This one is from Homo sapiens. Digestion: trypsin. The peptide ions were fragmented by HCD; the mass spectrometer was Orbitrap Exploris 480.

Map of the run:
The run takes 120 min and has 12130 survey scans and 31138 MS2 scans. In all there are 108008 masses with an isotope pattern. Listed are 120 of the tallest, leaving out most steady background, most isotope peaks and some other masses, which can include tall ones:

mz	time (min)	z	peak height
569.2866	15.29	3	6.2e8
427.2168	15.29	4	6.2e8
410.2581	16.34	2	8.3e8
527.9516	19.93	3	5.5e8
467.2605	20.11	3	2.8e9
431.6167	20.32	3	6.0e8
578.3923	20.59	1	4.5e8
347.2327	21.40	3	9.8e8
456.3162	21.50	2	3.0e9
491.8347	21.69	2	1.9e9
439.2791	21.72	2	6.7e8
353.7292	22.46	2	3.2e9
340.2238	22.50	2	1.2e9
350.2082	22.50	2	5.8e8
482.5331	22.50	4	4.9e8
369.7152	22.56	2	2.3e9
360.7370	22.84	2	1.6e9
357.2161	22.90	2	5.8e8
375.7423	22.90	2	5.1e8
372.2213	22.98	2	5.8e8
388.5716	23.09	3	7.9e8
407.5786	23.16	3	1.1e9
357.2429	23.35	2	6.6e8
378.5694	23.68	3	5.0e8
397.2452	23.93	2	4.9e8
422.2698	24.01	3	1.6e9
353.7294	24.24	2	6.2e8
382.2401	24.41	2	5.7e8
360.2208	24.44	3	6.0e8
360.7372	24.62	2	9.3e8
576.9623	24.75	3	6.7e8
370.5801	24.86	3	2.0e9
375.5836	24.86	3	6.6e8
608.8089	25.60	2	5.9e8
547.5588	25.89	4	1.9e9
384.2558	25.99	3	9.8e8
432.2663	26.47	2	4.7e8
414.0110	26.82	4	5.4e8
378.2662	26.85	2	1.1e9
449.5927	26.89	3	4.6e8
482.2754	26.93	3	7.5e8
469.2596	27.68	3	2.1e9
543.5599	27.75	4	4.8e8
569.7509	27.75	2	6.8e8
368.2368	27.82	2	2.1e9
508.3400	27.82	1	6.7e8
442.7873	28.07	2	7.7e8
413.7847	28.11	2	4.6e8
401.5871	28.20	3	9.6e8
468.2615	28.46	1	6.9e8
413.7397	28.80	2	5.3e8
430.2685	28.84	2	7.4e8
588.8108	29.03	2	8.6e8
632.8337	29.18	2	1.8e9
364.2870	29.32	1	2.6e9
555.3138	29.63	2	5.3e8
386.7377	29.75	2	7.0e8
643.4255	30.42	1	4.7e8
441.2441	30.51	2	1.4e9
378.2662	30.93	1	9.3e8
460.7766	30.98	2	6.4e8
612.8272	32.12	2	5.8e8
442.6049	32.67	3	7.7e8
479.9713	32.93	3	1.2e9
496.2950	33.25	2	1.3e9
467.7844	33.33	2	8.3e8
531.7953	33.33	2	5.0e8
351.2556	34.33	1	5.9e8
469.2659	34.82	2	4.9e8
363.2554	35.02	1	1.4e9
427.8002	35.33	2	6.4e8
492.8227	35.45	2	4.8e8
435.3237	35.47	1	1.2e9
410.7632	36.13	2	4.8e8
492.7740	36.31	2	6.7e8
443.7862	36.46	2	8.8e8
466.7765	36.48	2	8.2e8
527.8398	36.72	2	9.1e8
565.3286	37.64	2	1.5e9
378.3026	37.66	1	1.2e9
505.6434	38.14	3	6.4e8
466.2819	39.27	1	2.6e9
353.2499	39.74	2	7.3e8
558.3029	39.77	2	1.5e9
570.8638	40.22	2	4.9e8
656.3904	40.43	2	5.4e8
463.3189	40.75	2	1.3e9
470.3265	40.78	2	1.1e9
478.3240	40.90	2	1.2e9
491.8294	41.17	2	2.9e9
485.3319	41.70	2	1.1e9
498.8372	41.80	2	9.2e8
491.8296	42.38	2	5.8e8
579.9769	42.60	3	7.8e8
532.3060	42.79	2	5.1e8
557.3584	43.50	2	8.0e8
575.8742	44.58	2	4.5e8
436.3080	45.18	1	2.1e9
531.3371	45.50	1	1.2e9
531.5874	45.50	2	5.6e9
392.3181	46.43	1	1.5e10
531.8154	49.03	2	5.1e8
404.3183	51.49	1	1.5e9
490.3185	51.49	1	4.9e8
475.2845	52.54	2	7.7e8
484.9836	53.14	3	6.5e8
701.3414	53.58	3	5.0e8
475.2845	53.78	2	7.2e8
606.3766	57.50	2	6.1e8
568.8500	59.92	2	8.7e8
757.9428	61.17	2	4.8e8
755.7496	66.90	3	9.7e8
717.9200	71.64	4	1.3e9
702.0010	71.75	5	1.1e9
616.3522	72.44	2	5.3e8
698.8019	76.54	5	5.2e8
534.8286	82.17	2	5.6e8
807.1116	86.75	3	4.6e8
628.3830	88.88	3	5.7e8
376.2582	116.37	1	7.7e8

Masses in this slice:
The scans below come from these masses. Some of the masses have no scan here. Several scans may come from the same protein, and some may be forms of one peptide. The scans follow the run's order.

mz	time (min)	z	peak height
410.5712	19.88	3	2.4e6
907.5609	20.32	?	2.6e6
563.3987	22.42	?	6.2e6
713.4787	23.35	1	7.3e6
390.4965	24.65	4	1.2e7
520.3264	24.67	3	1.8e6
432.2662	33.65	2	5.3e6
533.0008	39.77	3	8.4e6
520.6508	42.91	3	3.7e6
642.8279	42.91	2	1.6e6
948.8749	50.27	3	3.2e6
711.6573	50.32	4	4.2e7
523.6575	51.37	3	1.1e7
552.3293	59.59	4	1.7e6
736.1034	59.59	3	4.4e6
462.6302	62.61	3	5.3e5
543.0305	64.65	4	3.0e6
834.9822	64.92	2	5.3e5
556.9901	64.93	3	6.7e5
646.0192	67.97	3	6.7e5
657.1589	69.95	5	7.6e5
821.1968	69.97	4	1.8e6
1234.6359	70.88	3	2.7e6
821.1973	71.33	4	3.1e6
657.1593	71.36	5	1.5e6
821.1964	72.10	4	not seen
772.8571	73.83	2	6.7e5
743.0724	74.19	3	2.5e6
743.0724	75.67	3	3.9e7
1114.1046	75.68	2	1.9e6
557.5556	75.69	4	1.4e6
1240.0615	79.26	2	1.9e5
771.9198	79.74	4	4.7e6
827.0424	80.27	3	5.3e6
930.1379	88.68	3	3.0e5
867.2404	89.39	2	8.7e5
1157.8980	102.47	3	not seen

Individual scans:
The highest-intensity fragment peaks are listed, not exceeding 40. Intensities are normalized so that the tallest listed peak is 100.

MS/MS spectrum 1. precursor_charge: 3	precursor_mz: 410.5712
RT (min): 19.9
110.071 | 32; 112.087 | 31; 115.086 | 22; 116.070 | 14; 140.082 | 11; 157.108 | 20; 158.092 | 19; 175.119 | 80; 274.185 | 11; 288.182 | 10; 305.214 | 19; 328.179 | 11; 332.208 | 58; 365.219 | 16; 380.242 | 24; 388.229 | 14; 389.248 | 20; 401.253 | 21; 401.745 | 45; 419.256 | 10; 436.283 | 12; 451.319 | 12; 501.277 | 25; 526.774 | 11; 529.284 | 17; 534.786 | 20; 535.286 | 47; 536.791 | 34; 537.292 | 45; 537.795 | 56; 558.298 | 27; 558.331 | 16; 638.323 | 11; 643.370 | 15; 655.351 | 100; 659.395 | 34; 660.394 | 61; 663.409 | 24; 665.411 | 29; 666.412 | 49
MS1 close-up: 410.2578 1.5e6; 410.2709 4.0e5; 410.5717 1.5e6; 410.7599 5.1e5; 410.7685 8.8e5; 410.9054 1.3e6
Candidate peptides:
#1 [TMTpro]-NRPGPQTR (firm)
From: Protein arginine N-methyltransferase 5 (PRMT5, O14744)
Fragment matches: {"imm(R-NH3)": 112.087, "y1-H2O": 157.108, "y1-NH3": 158.092, "y1": 175.119, "b2++": 288.182, "intact tag": 305.214, "y6++": 328.179, "b4++": 365.219, "b1": 419.256, "y4": 501.277, "y5": 558.298, "b2-NH3": 558.331, "y6-NH3": 638.323, "y6": 655.351}

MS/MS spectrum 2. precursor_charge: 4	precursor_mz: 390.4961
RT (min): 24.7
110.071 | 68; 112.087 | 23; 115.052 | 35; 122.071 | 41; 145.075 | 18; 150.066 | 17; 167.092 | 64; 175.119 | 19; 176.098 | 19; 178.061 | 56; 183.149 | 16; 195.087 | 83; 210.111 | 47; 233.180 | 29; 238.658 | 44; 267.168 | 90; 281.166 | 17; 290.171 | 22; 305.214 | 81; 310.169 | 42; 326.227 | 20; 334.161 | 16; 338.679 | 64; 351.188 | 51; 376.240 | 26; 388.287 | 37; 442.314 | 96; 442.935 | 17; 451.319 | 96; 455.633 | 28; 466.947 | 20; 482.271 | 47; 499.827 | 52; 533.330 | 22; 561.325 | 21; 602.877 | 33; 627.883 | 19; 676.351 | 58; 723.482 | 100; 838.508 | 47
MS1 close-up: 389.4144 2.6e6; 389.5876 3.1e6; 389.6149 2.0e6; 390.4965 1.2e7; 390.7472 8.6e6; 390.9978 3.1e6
Candidate peptides:
#1 GHRPLDK[TMTpro]K[TMTpro] (good)
From: Fibrinogen beta chain (FGB, P02675)
Fragment matches: {"imm(H)": 110.071, "imm(R-NH3)": 112.087, "a2": 167.092, "b3++": 176.098, "b2": 195.087, "b5++": 281.166, "intact tag": 305.214, "b3-NH3": 334.161, "b6++": 338.679, "b3": 351.188, "y7++++": 376.240, "y2++": 442.314, "y1": 451.319, "y6+++": 455.633, "internal RPLD": 482.271, "y3++": 499.827, "a5": 533.330, "b5": 561.325, "b6": 676.351}

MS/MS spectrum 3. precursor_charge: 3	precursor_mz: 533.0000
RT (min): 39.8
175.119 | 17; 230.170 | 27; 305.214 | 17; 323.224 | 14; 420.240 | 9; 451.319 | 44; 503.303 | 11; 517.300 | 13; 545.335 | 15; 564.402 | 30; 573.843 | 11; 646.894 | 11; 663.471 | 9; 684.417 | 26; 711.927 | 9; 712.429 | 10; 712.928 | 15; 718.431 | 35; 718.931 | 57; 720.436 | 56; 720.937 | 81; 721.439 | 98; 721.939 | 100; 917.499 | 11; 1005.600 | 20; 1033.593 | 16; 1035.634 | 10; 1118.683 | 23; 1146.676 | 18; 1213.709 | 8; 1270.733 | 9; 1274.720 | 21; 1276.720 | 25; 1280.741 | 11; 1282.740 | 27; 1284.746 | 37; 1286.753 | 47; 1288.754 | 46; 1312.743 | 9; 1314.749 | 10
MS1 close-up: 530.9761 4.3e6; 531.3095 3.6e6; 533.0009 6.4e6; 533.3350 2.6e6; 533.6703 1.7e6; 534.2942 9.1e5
Candidate peptides:
#1 [TMTpro]-TRPSSTVIK[TMTpro] (firm)
From: Heterochromatin protein 1-binding protein 3 (HP1BP3, Q5SSJ5)
Fragment matches: {"intact tag": 305.214, "y1": 451.319, "b7++": 517.300, "b2-NH3": 545.335, "y2": 564.402, "b8++": 573.843, "y3": 663.471, "b6-NH3": 917.499, "a7": 1005.600, "b7": 1033.593, "y7": 1035.634, "a8": 1118.683, "b8": 1146.676}

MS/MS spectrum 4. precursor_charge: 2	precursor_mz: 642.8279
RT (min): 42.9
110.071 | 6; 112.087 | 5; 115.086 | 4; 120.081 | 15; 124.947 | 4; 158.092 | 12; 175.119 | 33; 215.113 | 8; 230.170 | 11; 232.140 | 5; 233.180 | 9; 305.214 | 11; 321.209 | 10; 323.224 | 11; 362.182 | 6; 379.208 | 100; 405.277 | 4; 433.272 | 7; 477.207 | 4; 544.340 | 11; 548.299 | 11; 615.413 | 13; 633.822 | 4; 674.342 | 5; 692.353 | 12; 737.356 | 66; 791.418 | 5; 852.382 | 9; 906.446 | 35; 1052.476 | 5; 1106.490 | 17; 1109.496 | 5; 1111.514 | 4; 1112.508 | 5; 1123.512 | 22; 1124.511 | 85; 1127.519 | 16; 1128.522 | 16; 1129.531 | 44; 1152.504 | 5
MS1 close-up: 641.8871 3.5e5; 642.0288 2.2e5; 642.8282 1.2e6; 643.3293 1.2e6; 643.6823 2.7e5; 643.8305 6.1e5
Candidate peptides:
#1 [TMTpro]-QDGSVDFGR (firm)
From: Fibrinogen beta chain (FGB, P02675)
Fragment matches: {"imm(R-NH3)": 112.087, "imm(F)": 120.081, "y1-NH3": 158.092, "y1": 175.119, "y2-NH3": 215.113, "y2": 232.140, "intact tag": 305.214, "y3-NH3": 362.182, "y3": 379.208, "a1": 405.277, "b1": 433.272, "y4-NH3": 477.207, "b2": 548.299, "p-H2O++": 633.822, "b4-H2O": 674.342, "b4": 692.353, "y7": 737.356, "b5": 791.418, "y8": 852.382, "b6": 906.446}

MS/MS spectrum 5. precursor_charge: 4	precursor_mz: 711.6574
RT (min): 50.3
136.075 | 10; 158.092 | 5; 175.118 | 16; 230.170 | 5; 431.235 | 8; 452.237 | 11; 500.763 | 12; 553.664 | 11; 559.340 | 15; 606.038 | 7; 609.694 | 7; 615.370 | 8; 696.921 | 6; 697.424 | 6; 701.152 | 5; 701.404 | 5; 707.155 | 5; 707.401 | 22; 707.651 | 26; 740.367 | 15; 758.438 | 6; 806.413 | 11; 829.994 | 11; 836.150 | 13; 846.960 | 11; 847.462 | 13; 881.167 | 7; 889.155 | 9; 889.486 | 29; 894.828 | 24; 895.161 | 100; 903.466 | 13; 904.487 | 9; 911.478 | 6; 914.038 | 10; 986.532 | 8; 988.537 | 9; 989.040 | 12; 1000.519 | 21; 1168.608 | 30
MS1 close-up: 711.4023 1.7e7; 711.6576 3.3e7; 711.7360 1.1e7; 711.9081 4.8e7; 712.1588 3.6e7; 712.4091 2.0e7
Candidate peptides:
#1 [TMTpro]-K[TMTpro]REEAPSLRPAPPPISGGGYR (good)
From: Fibrinogen beta chain (FGB, P02675)
Fragment matches: {"imm(Y)": 136.075, "y1-NH3": 158.092, "y1": 175.118, "y9++": 452.237, "y10++": 500.763, "b9+++": 559.340, "b11+++": 615.370, "p-H2O++++": 707.155, "p-NH3++++": 707.401, "p-NH3++++ isotope": 707.651, "y8": 806.413, "b9-NH3++": 829.994, "b19+++": 836.150, "y17++": 846.960, "y17++ isotope": 847.462, "y9": 903.466, "y18++": 911.478, "b11-NH3++": 914.038, "y10": 1000.519, "y12": 1168.608}

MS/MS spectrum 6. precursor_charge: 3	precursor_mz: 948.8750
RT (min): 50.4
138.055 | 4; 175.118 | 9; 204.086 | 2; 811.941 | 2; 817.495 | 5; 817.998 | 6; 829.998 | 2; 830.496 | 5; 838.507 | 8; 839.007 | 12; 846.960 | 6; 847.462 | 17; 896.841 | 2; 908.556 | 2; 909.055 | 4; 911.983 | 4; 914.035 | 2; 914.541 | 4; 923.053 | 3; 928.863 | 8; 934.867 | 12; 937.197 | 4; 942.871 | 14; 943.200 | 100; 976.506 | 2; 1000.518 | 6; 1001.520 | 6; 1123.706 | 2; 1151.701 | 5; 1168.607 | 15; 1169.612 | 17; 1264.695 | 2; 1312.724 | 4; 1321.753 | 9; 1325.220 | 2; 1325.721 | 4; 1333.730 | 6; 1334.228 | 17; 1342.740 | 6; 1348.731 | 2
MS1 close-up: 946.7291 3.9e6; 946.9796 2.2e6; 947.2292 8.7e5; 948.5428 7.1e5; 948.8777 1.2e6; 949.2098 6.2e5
Candidate peptides:
#1 [TMTpro]-K[TMTpro]REEAPSLRPAPPPISGGGYR via the M+1 peak (tentative)
From: Fibrinogen beta chain (FGB, P02675), if the peptide is right
Fragment matches: {"y1": 175.118, "b9-NH3++": 829.998, "b9-NH3++ isotope": 830.496, "b9++": 838.507, "b9++ isotope": 839.007, "y17++": 846.960, "y17++ isotope": 847.462, "b11-NH3++": 914.035, "b11-NH3++ isotope": 914.541, "p-NH3+++": 942.871, "p-NH3+++ isotope": 943.200, "y10": 1000.518, "y10 isotope": 1001.520, "a4": 1123.706, "b4": 1151.701, "y12": 1168.607, "y12 isotope": 1169.612}

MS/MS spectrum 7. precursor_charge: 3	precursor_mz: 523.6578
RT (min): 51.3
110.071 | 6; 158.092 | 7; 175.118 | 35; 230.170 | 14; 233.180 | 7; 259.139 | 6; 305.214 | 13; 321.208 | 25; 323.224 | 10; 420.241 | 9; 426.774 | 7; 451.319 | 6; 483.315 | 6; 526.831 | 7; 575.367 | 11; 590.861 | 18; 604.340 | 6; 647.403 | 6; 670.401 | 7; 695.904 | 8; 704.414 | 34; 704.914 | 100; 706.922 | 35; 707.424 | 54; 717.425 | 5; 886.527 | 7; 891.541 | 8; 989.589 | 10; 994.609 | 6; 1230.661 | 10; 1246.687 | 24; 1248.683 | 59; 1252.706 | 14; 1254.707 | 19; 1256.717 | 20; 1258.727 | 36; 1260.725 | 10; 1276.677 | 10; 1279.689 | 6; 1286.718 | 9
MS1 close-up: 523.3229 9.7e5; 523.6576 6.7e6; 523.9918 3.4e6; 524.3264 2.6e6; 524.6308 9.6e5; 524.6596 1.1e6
Candidate peptides:
#1 [TMTpro]-DK[TMTpro]ISQLTR (firm)
From: Fibrinogen beta chain (FGB, P02675)
Fragment matches: {"y1-NH3": 158.092, "y1": 175.118, "y2-NH3": 259.139, "intact tag": 305.214, "b1": 420.241, "b2++": 426.774, "b3++": 483.315, "b4++": 526.831, "y7++": 575.367, "b5++": 590.861, "y5": 604.340, "b6++": 647.403, "y6": 717.425}

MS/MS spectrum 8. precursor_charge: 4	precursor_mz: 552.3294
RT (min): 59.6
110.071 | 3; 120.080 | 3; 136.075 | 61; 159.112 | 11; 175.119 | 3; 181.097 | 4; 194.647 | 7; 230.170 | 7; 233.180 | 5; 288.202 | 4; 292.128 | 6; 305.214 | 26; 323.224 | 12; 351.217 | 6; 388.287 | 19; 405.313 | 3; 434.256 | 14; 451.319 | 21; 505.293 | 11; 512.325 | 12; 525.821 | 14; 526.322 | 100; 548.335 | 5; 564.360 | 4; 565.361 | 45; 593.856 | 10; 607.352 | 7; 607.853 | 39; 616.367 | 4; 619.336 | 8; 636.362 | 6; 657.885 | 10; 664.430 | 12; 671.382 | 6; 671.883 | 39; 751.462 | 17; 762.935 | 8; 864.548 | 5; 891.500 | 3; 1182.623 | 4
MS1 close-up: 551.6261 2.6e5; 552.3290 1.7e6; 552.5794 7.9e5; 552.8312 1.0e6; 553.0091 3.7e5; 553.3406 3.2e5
Candidate peptides:
#1 [TMTpro]-EANK[TMTpro]YQISVNK[TMTpro] (firm)
From: Fibrinogen beta chain (FGB, P02675)
Fragment matches: {"imm(Y)": 136.075, "internal YQ": 292.128, "intact tag": 305.214, "b1": 434.256, "y1": 451.319, "b2": 505.293, "b4++": 526.322, "y2-NH3": 548.335, "y2": 565.361, "b5++": 607.853, "b3": 619.336, "y3": 664.430, "b6++": 671.883, "y4": 751.462, "b8-H2O++": 762.935, "y5": 864.548}

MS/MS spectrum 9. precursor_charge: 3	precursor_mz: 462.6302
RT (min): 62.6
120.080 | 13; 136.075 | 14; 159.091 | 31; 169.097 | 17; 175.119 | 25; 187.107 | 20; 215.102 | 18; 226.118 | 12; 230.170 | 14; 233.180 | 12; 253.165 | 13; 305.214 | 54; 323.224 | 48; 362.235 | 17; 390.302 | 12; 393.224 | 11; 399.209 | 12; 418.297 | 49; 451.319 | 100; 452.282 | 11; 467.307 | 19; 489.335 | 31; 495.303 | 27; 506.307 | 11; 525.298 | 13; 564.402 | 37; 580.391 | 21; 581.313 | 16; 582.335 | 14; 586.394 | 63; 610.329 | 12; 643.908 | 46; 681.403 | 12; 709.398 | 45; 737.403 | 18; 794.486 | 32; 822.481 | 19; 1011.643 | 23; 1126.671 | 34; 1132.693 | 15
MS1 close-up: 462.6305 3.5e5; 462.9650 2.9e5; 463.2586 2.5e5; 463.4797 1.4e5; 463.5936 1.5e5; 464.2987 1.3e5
Candidate peptides:
#1 VDIRPQLLK[TMTpro] (firm)
From: Heterochromatin protein 1-binding protein 3 (HP1BP3, Q5SSJ5)
Fragment matches: {"a2": 187.107, "b2": 215.102, "intact tag": 305.214, "y1": 451.319, "internal IRPQ": 495.303, "y2": 564.402, "y7++": 586.394, "y8++": 643.908, "a6": 681.403, "b6": 709.398, "a7": 794.486, "b7": 822.481}

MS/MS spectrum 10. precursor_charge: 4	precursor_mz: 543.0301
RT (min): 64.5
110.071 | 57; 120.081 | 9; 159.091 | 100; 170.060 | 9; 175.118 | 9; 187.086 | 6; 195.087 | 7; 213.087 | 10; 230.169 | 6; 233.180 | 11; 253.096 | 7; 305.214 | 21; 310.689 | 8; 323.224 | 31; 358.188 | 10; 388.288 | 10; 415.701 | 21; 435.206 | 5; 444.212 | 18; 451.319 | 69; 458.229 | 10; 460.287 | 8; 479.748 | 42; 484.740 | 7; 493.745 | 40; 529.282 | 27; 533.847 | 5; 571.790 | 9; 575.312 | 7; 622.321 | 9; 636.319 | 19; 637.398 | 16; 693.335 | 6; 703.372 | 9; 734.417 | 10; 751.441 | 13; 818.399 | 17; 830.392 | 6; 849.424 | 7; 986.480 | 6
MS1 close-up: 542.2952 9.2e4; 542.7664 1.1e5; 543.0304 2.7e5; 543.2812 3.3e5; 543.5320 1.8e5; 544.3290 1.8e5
Candidate peptides:
#1 [TMTpro]-HGTDDGVVWM[Oxidation]NWK[TMTpro] (firm)
From: Fibrinogen beta chain (FGB, P02675)
Fragment matches: {"imm(H)": 110.071, "imm(W)": 159.091, "intact tag": 305.214, "y2-NH3++": 310.689, "b4++": 358.188, "b5++": 415.701, "b6-H2O++": 435.206, "b6++": 444.212, "y1": 451.319, "b7-H2O++": 484.740, "b7++": 493.745, "b9++": 636.319, "y2": 637.398, "y3-NH3": 734.417, "y3": 751.441, "b5": 830.392, "b7": 986.480}

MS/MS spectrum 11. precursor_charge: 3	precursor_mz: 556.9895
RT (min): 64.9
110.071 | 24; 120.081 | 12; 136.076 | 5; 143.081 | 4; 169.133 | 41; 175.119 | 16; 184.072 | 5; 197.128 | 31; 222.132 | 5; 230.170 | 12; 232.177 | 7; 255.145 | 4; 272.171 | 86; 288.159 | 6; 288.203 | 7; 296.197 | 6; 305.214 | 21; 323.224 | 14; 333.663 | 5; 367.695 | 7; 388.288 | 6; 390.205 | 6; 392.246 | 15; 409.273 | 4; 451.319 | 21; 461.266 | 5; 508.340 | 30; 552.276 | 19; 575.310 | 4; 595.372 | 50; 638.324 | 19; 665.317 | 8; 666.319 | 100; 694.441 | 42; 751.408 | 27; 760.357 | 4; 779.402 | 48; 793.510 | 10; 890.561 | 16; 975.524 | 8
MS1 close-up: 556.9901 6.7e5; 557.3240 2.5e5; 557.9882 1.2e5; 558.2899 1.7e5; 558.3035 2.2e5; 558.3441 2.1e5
Candidate peptides:
#1 [TMTpro]-SC[Carbamidomethyl]NIPVVSGK[TMTpro] (firm)
From: Fibrinogen beta chain (FGB, P02675)
Fragment matches: {"internal PV-CO": 169.133, "internal PV": 197.128, "internal PVV": 296.197, "intact tag": 305.214, "b1": 392.246, "y1": 451.319, "y2": 508.340, "b2": 552.276, "y3": 595.372, "a3": 638.324, "b3": 666.319, "y4": 694.441, "a4": 751.408, "b4": 779.402, "y5": 793.510, "y6": 890.561, "b6": 975.524}

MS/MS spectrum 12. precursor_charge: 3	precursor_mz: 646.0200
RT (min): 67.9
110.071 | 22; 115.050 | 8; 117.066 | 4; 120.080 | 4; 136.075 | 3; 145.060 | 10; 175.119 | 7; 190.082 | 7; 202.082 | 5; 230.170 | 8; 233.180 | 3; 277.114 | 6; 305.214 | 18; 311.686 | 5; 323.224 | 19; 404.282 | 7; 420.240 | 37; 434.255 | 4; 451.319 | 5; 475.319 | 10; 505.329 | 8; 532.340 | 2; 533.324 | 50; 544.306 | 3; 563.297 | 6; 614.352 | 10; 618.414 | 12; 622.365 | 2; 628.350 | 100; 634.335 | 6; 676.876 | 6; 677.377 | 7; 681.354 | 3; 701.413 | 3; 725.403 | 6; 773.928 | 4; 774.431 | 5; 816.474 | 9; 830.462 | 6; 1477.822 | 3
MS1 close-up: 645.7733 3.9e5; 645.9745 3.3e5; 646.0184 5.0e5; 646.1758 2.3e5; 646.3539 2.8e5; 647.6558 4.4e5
Candidate peptides:
#1 [TMTpro]-EEAPSLRPAPPPISGGG (firm)
From: Fibrinogen beta chain (FGB, P02675)
Fragment matches: {"y2-H2O": 115.050, "y3": 190.082, "internal SGG": 202.082, "y4": 277.114, "intact tag": 305.214, "b1": 434.255, "b7++": 544.306, "b2": 563.297, "internal PSLRPA": 622.365, "b9++": 628.350, "b3": 634.335, "b10++": 676.876, "b10++ isotope": 677.377, "y8": 681.354, "b11++": 725.403, "b12++": 773.928, "b12++ isotope": 774.431}

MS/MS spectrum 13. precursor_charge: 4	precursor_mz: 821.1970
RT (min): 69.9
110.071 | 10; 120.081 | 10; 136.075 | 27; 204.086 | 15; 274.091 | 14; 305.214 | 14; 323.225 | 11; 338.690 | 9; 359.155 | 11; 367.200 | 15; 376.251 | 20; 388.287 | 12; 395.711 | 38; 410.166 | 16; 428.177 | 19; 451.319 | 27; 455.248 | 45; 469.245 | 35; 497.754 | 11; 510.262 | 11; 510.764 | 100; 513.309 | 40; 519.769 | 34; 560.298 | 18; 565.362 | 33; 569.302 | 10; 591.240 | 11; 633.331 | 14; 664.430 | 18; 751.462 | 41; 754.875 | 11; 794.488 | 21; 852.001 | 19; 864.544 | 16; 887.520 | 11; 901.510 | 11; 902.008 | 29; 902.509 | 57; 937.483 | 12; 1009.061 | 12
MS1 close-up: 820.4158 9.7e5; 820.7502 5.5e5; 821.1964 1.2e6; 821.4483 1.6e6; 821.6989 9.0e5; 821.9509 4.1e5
Relative to scan 8, the neutral mass is about 1075.47 Da heavier. The peaks in common include scan 8's y1, y2, y3, y4 and y5.
Candidate peptides:
#1 [TMTpro]-AHYGGFTVQNEAN[Deamidated]K[TMTpro]YQISVNK[TMTpro] (good)
From: Fibrinogen beta chain (FGB, P02675)
Fragment matches: {"imm(H)": 110.071, "imm(F)": 120.081, "imm(Y)": 136.075, "intact tag": 305.214, "b3++": 338.690, "b4++": 367.200, "b1": 376.251, "b5++": 395.711, "y1": 451.319, "b6++": 469.245, "b7-H2O++": 510.764, "b2": 513.309, "b7++": 519.769, "b8-H2O++": 560.298, "y2": 565.362, "b8++": 569.302, "b9++": 633.331, "y3": 664.430, "y4": 751.462, "b11++": 754.875, "y8++": 794.488, "y9++": 852.001, "y5": 864.544, "y10++": 887.520, "b6": 937.483, "y12++": 1009.061}

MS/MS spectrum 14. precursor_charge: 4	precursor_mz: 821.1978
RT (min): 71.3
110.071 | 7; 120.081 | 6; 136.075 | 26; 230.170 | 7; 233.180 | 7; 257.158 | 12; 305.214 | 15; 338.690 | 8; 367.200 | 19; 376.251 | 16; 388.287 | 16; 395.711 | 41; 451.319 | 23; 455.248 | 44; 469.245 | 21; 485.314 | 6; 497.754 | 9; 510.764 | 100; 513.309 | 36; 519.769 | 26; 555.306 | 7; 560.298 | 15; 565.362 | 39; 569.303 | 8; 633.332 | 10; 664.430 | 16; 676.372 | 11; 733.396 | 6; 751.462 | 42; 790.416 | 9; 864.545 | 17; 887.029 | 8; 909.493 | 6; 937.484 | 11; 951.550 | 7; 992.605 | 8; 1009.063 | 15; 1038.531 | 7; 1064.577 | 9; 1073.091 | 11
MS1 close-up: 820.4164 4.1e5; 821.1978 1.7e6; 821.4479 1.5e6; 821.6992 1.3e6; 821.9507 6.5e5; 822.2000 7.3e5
The same precursor as scan 13. A modification may sit on another residue here, which would move the fragments between the two sites. The peaks in common include scan 13's b8++, b9++, y1, y2, y3, y4, y5 and y12++.
Candidate peptides:
#1 [TMTpro]-AHYGGFTVQN[Deamidated]EANK[TMTpro]YQISVNK[TMTpro] (good)
From: Fibrinogen beta chain (FGB, P02675)
Fragment matches: {"imm(H)": 110.071, "imm(F)": 120.081, "imm(Y)": 136.075, "b2++": 257.158, "intact tag": 305.214, "b3++": 338.690, "b4++": 367.200, "b1": 376.251, "b5++": 395.711, "y1": 451.319, "b6++": 469.245, "a2": 485.314, "b7-H2O++": 510.764, "b2": 513.309, "b7++": 519.769, "b8-H2O++": 560.298, "y2": 565.362, "b8++": 569.303, "b9++": 633.332, "y3": 664.430, "b3": 676.372, "b4": 733.396, "y4": 751.462, "b5": 790.416, "y5": 864.545, "y10++": 887.029, "a6": 909.493, "b6": 937.484, "y11++": 951.550, "y6": 992.605, "y12++": 1009.063, "b7": 1038.531, "y13-NH3++": 1064.577, "y13++": 1073.091}

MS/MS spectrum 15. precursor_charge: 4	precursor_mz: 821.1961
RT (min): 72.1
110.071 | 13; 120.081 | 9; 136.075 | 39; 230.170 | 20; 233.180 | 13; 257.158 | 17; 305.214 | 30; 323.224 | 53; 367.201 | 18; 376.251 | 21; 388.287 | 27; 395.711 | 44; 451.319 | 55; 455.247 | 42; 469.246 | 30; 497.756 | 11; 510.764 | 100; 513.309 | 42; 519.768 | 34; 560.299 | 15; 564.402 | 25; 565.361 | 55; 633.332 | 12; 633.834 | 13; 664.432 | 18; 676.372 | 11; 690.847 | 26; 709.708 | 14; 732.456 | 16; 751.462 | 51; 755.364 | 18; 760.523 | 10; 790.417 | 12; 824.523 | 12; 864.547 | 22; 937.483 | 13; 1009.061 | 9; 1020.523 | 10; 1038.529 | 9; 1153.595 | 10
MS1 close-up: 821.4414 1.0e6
Same precursor as scan 13, but 2 min later. A modification may sit on another residue here, which would move the fragments between the two sites. The peaks in common include that scan's b7++, b9++, y1, y2, y3, y4, y5 and y12++.
Candidate peptides:
#1 [TMTpro]-AHYGGFTVQN[Deamidated]EANK[TMTpro]YQISVNK[TMTpro] (good)
From: Fibrinogen beta chain (FGB, P02675)
Fragment matches: {"imm(H)": 110.071, "imm(F)": 120.081, "imm(Y)": 136.075, "b2++": 257.158, "intact tag": 305.214, "b4++": 367.201, "b1": 376.251, "b5++": 395.711, "y1": 451.319, "b6++": 469.246, "b7-H2O++": 510.764, "b2": 513.309, "b7++": 519.768, "b8-H2O++": 560.299, "y2": 565.361, "b9++": 633.332, "b9++ isotope": 633.834, "y3": 664.432, "b3": 676.372, "b10++": 690.847, "b14+++": 709.708, "y4": 751.462, "b11++": 755.364, "b5": 790.417, "y5": 864.547, "b6": 937.483, "y12++": 1009.061, "b7-H2O": 1020.523, "b7": 1038.529}

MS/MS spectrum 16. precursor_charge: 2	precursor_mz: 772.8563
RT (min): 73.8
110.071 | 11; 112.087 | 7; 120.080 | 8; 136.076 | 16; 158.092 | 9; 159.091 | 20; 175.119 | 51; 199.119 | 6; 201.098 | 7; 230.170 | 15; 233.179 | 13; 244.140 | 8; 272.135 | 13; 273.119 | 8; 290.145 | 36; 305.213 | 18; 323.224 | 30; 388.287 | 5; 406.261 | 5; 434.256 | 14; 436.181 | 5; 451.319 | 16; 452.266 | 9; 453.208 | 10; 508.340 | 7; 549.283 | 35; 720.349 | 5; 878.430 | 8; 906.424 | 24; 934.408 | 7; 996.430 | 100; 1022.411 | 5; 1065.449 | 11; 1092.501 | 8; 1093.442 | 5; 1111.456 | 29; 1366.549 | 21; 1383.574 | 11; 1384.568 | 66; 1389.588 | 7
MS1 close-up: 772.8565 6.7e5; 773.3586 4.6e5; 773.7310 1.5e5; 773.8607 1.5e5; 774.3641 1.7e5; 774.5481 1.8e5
Candidate peptides:
#1 [TMTpro]-EDGGGWWYN[Deamidated]R (firm)
From: Fibrinogen beta chain (FGB, P02675)
Fragment matches: {"imm(R-NH3)": 112.087, "imm(Y)": 136.076, "y1-NH3": 158.092, "imm(W)": 159.091, "y1": 175.119, "y2-H2O": 272.135, "y2-NH3": 273.119, "y2": 290.145, "intact tag": 305.213, "a1": 406.261, "b1": 434.256, "y3-NH3": 436.181, "y3": 453.208, "b2": 549.283, "b5": 720.349, "a6": 878.430, "b6": 906.424, "y8": 996.430, "b7": 1092.501, "y9-H2O": 1093.442, "y9": 1111.456}

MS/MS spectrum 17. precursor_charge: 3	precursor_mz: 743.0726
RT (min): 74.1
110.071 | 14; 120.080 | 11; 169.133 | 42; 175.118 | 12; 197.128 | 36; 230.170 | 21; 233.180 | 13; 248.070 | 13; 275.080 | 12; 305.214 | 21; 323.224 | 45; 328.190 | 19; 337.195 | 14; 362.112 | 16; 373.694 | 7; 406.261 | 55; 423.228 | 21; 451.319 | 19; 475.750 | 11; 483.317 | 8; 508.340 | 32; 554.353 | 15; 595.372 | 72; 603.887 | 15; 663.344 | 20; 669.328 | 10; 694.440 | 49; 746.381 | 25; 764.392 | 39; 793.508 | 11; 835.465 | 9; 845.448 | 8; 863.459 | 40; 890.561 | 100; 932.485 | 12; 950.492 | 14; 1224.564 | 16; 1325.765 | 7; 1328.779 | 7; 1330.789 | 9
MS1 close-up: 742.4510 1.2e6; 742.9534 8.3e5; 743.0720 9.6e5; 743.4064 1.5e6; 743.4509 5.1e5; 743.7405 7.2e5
Relative to scan 11, this peptide measures about 558.25 Da heavier. Shared peaks include scan 11's y1, y2, y3, y4, y5 and y6. Shifted by that mass: that scan's b1 to 950.492 (b6 here), b3 to 1224.564 (b8 here).
Candidate peptides:
#1 [TMTpro]-TPC[Carbamidomethyl]TVSC[Carbamidomethyl]NIPVVSGK[TMTpro] (firm)
From: Fibrinogen beta chain (FGB, P02675)
Fragment matches: {"internal PV-CO": 169.133, "internal PV": 197.128, "internal SC[Carbamidomethyl]": 248.070, "internal C[Carbamidomethyl]N": 275.080, "intact tag": 305.214, "internal SC[Carbamidomethyl]N": 362.112, "b1": 406.261, "y1": 451.319, "y2": 508.340, "y3": 595.372, "b3": 663.344, "y4": 694.440, "b4-H2O": 746.381, "b4": 764.392, "y5": 793.508, "a5": 835.465, "b5-H2O": 845.448, "b5": 863.459, "y6": 890.561, "b6-H2O": 932.485, "b6": 950.492, "b8": 1224.564}

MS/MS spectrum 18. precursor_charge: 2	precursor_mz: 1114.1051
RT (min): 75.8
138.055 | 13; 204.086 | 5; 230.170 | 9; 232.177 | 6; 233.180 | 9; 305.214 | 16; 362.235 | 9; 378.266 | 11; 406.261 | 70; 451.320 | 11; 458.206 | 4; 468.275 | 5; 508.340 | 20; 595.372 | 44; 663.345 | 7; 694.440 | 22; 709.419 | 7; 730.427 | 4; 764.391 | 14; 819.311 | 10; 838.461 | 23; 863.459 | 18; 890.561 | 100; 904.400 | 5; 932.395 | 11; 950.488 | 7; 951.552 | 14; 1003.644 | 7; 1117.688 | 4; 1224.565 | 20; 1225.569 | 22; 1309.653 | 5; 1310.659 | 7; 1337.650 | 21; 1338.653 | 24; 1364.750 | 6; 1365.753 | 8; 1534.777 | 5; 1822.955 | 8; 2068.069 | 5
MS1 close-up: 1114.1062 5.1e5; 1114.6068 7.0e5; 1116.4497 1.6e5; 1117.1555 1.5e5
The same neutral mass as scan 17, at another charge, but 2 min later. Shared peaks include that scan's b5, b6, b8, y1, y2, y3, y4 and y6.
Candidate peptides:
#1 [TMTpro]-TPC[Carbamidomethyl]TVSC[Carbamidomethyl]NIPVVSGK[TMTpro] (firm)
From: Fibrinogen beta chain (FGB, P02675)
Fragment matches: {"intact tag": 305.214, "a1": 378.266, "b1": 406.261, "y1": 451.320, "internal PC[Carbamidomethyl]TV": 458.206, "y2": 508.340, "y3": 595.372, "b3": 663.345, "y4": 694.440, "b4": 764.391, "b5": 863.459, "y6": 890.561, "b6": 950.488, "y7": 1003.644, "y8": 1117.688, "b8": 1224.565, "b8 isotope": 1225.569, "a9": 1309.653, "a9 isotope": 1310.659, "b9": 1337.650, "b9 isotope": 1338.653, "y10": 1364.750, "y10 isotope": 1365.753}

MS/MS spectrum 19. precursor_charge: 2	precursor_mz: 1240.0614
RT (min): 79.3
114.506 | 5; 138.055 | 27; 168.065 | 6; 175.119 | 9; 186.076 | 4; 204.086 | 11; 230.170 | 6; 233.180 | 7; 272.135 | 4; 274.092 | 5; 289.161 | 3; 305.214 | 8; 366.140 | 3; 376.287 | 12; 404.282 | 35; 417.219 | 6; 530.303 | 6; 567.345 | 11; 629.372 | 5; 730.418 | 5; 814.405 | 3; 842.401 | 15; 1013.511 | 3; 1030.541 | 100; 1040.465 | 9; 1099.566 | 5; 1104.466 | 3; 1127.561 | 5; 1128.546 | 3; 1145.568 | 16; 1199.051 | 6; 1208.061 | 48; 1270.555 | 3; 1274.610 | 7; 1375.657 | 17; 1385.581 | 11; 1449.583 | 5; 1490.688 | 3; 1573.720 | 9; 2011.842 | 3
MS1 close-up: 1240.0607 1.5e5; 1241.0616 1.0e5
Candidate peptides:
#1 [TMTpro]-VYC[Carbamidomethyl]DM[Oxidation]N[Deamidated]TEN[Deamidated]GGWTVIQNR (firm)
From: Fibrinogen beta chain (FGB, P02675)
Fragment matches: {"y1": 175.119, "y2-NH3": 272.135, "y2": 289.161, "intact tag": 305.214, "a1": 376.287, "b1": 404.282, "y3": 417.219, "y4": 530.303, "b2": 567.345, "y5": 629.372, "y6": 730.418, "a4": 814.405, "b4": 842.401, "y9-NH3": 1013.511, "y9": 1030.541, "b6-CH4SO": 1040.465, "b6": 1104.466, "y10-H2O": 1127.561, "y10-NH3": 1128.546, "y10": 1145.568, "p-CH4SO++": 1208.061, "b8-CH4SO": 1270.555, "y11": 1274.610, "y12": 1375.657, "b9-CH4SO": 1385.581, "b9": 1449.583, "y13": 1490.688, "y14-CH4SO": 1573.720, "y17-CH4SO": 2011.842}

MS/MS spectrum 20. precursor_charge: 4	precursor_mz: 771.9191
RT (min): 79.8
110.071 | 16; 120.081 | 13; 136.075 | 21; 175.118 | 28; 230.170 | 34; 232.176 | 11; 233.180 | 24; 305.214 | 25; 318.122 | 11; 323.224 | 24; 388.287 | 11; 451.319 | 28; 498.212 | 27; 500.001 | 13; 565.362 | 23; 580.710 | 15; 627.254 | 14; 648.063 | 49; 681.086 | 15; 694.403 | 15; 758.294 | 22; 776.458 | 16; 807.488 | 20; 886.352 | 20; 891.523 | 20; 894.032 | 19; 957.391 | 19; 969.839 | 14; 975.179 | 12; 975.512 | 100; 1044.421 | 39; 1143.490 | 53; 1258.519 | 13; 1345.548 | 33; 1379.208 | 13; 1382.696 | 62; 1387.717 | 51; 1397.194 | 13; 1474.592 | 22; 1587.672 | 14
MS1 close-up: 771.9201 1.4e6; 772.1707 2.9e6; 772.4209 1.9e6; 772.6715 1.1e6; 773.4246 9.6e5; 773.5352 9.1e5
Candidate peptides:
#1 [TMTpro]-SK[TMTpro]IQK[TMTpro]LESDVSAQMEYC[Carbamidomethyl]R (firm)
From: Fibrinogen beta chain (FGB, P02675)
Fragment matches: {"imm(Y)": 136.075, "y1": 175.118, "intact tag": 305.214, "y2-NH3": 318.122, "y3": 498.212, "b5+++": 500.001, "b7+++": 580.710, "y4": 627.254, "b9+++": 648.063, "b10+++": 681.086, "y5": 758.294, "b13+++": 776.458, "y6": 886.352, "y7": 957.391, "y8": 1044.421, "y9": 1143.490, "y10": 1258.519, "y11": 1345.548, "y12": 1474.592, "y13": 1587.672}

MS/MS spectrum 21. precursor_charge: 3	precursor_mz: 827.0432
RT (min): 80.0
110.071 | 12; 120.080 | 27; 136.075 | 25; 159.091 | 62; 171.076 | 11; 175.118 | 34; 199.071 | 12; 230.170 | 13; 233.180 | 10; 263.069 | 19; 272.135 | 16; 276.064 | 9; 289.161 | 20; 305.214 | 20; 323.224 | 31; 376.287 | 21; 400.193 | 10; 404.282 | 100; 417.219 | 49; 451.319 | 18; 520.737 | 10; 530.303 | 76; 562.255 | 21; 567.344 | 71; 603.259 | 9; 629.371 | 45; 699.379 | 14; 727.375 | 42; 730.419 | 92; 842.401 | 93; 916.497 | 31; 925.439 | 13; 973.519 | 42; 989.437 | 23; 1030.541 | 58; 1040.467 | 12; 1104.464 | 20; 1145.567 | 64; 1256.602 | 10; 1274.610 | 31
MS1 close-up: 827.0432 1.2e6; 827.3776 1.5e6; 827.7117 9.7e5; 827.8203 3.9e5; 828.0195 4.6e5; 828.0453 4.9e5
The same neutral mass as scan 19, in a different charge state. The peaks in common include scan 19's y2, y3, y4, y5, y6, y9, y10 and y11.
Candidate peptides:
#1 [TMTpro]-VYC[Carbamidomethyl]DM[Oxidation]N[Deamidated]TEN[Deamidated]GGWTVIQNR (firm)
From: Fibrinogen beta chain (FGB, P02675)
Fragment matches: {"imm(Y)": 136.075, "imm(W)": 159.091, "y1": 175.118, "internal DM[Oxidation]": 263.069, "y2-NH3": 272.135, "internal C[Carbamidomethyl]D": 276.064, "y2": 289.161, "intact tag": 305.214, "a1": 376.287, "y3-NH3": 400.193, "b1": 404.282, "y3": 417.219, "y4": 530.303, "b2": 567.344, "y5": 629.371, "a3": 699.379, "b3": 727.375, "y6": 730.419, "b4": 842.401, "y7": 916.497, "b5-CH4SO": 925.439, "y8": 973.519, "b5": 989.437, "y9": 1030.541, "b6-CH4SO": 1040.467, "b6": 1104.464, "y10": 1145.567, "y11-H2O": 1256.602, "y11": 1274.610}

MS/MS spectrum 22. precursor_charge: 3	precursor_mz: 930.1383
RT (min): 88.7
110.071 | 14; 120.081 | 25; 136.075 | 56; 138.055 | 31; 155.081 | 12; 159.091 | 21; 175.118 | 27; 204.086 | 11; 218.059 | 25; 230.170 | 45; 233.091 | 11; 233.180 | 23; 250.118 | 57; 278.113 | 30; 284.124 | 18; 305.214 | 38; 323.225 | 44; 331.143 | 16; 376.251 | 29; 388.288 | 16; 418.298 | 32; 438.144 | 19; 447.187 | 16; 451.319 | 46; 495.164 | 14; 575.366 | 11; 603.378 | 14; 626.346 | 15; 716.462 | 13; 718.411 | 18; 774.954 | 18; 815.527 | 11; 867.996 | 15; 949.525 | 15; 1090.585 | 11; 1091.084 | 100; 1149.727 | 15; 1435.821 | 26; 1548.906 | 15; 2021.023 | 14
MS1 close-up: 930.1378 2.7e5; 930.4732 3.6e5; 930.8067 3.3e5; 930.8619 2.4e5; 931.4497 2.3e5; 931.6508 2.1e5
Candidate peptides:
#1 NYC[Carbamidomethyl]GLPGEYWLGNDK[TMTpro]ISQLTR (firm)
From: Fibrinogen beta chain (FGB, P02675)
Fragment matches: {"imm(Y)": 136.075, "internal PG": 155.081, "imm(W)": 159.091, "y1": 175.118, "internal C[Carbamidomethyl]G": 218.059, "a2": 250.118, "b2": 278.113, "internal PGE": 284.124, "intact tag": 305.214, "internal C[Carbamidomethyl]GL": 331.143, "b3": 438.144, "internal PGEY": 447.187, "b4": 495.164, "y7++": 575.366, "y10++": 718.411, "y11++": 774.954, "y12++": 867.996, "y13++": 949.525, "y16++": 1091.084, "y7": 1149.727, "y10": 1435.821, "y11": 1548.906}

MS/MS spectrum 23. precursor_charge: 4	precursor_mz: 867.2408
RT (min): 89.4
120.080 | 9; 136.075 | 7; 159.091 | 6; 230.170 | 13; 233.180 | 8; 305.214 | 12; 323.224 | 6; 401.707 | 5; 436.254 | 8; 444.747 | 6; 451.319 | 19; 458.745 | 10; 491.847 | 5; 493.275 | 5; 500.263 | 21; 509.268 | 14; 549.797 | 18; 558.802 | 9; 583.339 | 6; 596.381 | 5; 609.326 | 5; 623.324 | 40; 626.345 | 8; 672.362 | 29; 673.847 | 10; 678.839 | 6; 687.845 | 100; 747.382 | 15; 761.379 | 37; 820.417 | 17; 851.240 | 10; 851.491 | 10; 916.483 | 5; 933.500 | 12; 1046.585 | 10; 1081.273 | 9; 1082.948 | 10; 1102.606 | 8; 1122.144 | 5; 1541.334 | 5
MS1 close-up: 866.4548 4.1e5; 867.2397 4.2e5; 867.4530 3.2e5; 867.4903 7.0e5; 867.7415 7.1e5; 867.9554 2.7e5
Candidate peptides: unassigned

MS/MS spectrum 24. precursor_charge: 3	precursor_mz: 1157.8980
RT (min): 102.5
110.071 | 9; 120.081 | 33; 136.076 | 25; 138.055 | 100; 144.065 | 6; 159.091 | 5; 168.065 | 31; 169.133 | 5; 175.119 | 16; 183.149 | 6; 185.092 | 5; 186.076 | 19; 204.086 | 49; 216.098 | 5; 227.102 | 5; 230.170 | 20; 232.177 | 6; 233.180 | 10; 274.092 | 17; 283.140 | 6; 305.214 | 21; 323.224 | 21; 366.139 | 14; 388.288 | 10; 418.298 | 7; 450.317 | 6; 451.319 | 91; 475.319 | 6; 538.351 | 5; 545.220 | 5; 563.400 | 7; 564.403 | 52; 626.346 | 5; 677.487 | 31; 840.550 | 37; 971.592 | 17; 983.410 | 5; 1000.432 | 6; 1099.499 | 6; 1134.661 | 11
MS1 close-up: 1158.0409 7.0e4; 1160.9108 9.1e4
Candidate peptides:
#1 NSVDELNNNVEAVSQTSSSSFQYMYLLK[TMTpro] (good)
From: Fibrinogen beta chain (FGB, P02675)
Fragment matches: {"imm(F)": 120.081, "imm(Y)": 136.076, "internal SQ": 216.098, "b3-H2O": 283.140, "intact tag": 305.214, "y1": 451.319, "b5": 545.220, "y2": 564.403, "y3": 677.487, "y4": 840.550, "y5": 971.592, "b9-NH3": 983.410, "b9": 1000.432, "b10": 1099.499, "y6": 1134.661}

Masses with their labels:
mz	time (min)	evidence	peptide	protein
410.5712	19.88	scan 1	[TMTpro]-NRPGPQTR	PRMT5
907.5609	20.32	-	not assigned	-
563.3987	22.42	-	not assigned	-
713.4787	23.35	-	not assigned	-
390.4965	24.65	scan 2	GHRPLDK[TMTpro]K[TMTpro]	FGB
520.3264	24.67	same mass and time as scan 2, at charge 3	GHRPLDK[TMTpro]K[TMTpro]	FGB
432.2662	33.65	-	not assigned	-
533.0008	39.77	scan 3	[TMTpro]-TRPSSTVIK[TMTpro]	HP1BP3
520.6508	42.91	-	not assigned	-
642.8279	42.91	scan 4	[TMTpro]-QDGSVDFGR	FGB
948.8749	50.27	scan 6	[TMTpro]-K[TMTpro]REEAPSLRPAPPPISGGGYR via the M+1 peak (uncertain)	FGB, if the peptide is right
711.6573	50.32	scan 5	[TMTpro]-K[TMTpro]REEAPSLRPAPPPISGGGYR	FGB
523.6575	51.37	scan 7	[TMTpro]-DK[TMTpro]ISQLTR	FGB
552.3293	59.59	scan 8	[TMTpro]-EANK[TMTpro]YQISVNK[TMTpro]	FGB
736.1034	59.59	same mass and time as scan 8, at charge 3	[TMTpro]-EANK[TMTpro]YQISVNK[TMTpro]	FGB
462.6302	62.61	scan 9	VDIRPQLLK[TMTpro]	HP1BP3
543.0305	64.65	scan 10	[TMTpro]-HGTDDGVVWM[Oxidation]NWK[TMTpro]	FGB
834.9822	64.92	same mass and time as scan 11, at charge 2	[TMTpro]-SC[Carbamidomethyl]NIPVVSGK[TMTpro]	FGB
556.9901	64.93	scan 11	[TMTpro]-SC[Carbamidomethyl]NIPVVSGK[TMTpro]	FGB
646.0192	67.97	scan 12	[TMTpro]-EEAPSLRPAPPPISGGG	FGB
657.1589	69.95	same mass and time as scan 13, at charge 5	[TMTpro]-AHYGGFTVQNEAN[Deamidated]K[TMTpro]YQISVNK[TMTpro]	FGB
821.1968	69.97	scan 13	[TMTpro]-AHYGGFTVQNEAN[Deamidated]K[TMTpro]YQISVNK[TMTpro]	FGB
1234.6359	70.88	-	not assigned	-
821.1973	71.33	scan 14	[TMTpro]-AHYGGFTVQN[Deamidated]EANK[TMTpro]YQISVNK[TMTpro]	FGB
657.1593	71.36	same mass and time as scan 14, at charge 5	[TMTpro]-AHYGGFTVQN[Deamidated]EANK[TMTpro]YQISVNK[TMTpro]	FGB
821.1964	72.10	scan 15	[TMTpro]-AHYGGFTVQN[Deamidated]EANK[TMTpro]YQISVNK[TMTpro]	FGB
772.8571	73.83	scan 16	[TMTpro]-EDGGGWWYN[Deamidated]R	FGB
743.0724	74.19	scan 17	[TMTpro]-TPC[Carbamidomethyl]TVSC[Carbamidomethyl]NIPVVSGK[TMTpro]	FGB
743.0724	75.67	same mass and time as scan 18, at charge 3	[TMTpro]-TPC[Carbamidomethyl]TVSC[Carbamidomethyl]NIPVVSGK[TMTpro]	FGB
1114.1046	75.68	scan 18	[TMTpro]-TPC[Carbamidomethyl]TVSC[Carbamidomethyl]NIPVVSGK[TMTpro]	FGB
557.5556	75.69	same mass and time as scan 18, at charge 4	[TMTpro]-TPC[Carbamidomethyl]TVSC[Carbamidomethyl]NIPVVSGK[TMTpro]	FGB
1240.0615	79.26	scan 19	[TMTpro]-VYC[Carbamidomethyl]DM[Oxidation]N[Deamidated]TEN[Deamidated]GGWTVIQNR	FGB
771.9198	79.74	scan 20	[TMTpro]-SK[TMTpro]IQK[TMTpro]LESDVSAQMEYC[Carbamidomethyl]R	FGB
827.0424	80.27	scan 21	[TMTpro]-VYC[Carbamidomethyl]DM[Oxidation]N[Deamidated]TEN[Deamidated]GGWTVIQNR	FGB
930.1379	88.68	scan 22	NYC[Carbamidomethyl]GLPGEYWLGNDK[TMTpro]ISQLTR	FGB
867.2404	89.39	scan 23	not assigned	-
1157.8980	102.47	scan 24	NSVDELNNNVEAVSQTSSSSFQYMYLLK[TMTpro]	FGB

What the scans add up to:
- Scans 2, 4, 5, 7, 8, 10, 11, 12, 13, 14, 15, 16, 17, 18, 19, 20, 21, 22 and 24: 15 peptides of Fibrinogen beta chain (FGB, P02675). These scans cover residues 45-72, 125-152, 207-239, 268-294, 314-334, 354-374, 427-436 and 459-471 of its 491 residues. Scan 6 may belong here too.
- Scans 3 and 9: 2 peptides of Heterochromatin protein 1-binding protein 3 (HP1BP3, Q5SSJ5). These scans cover residues 294-302 and 509-517 of its 553 residues.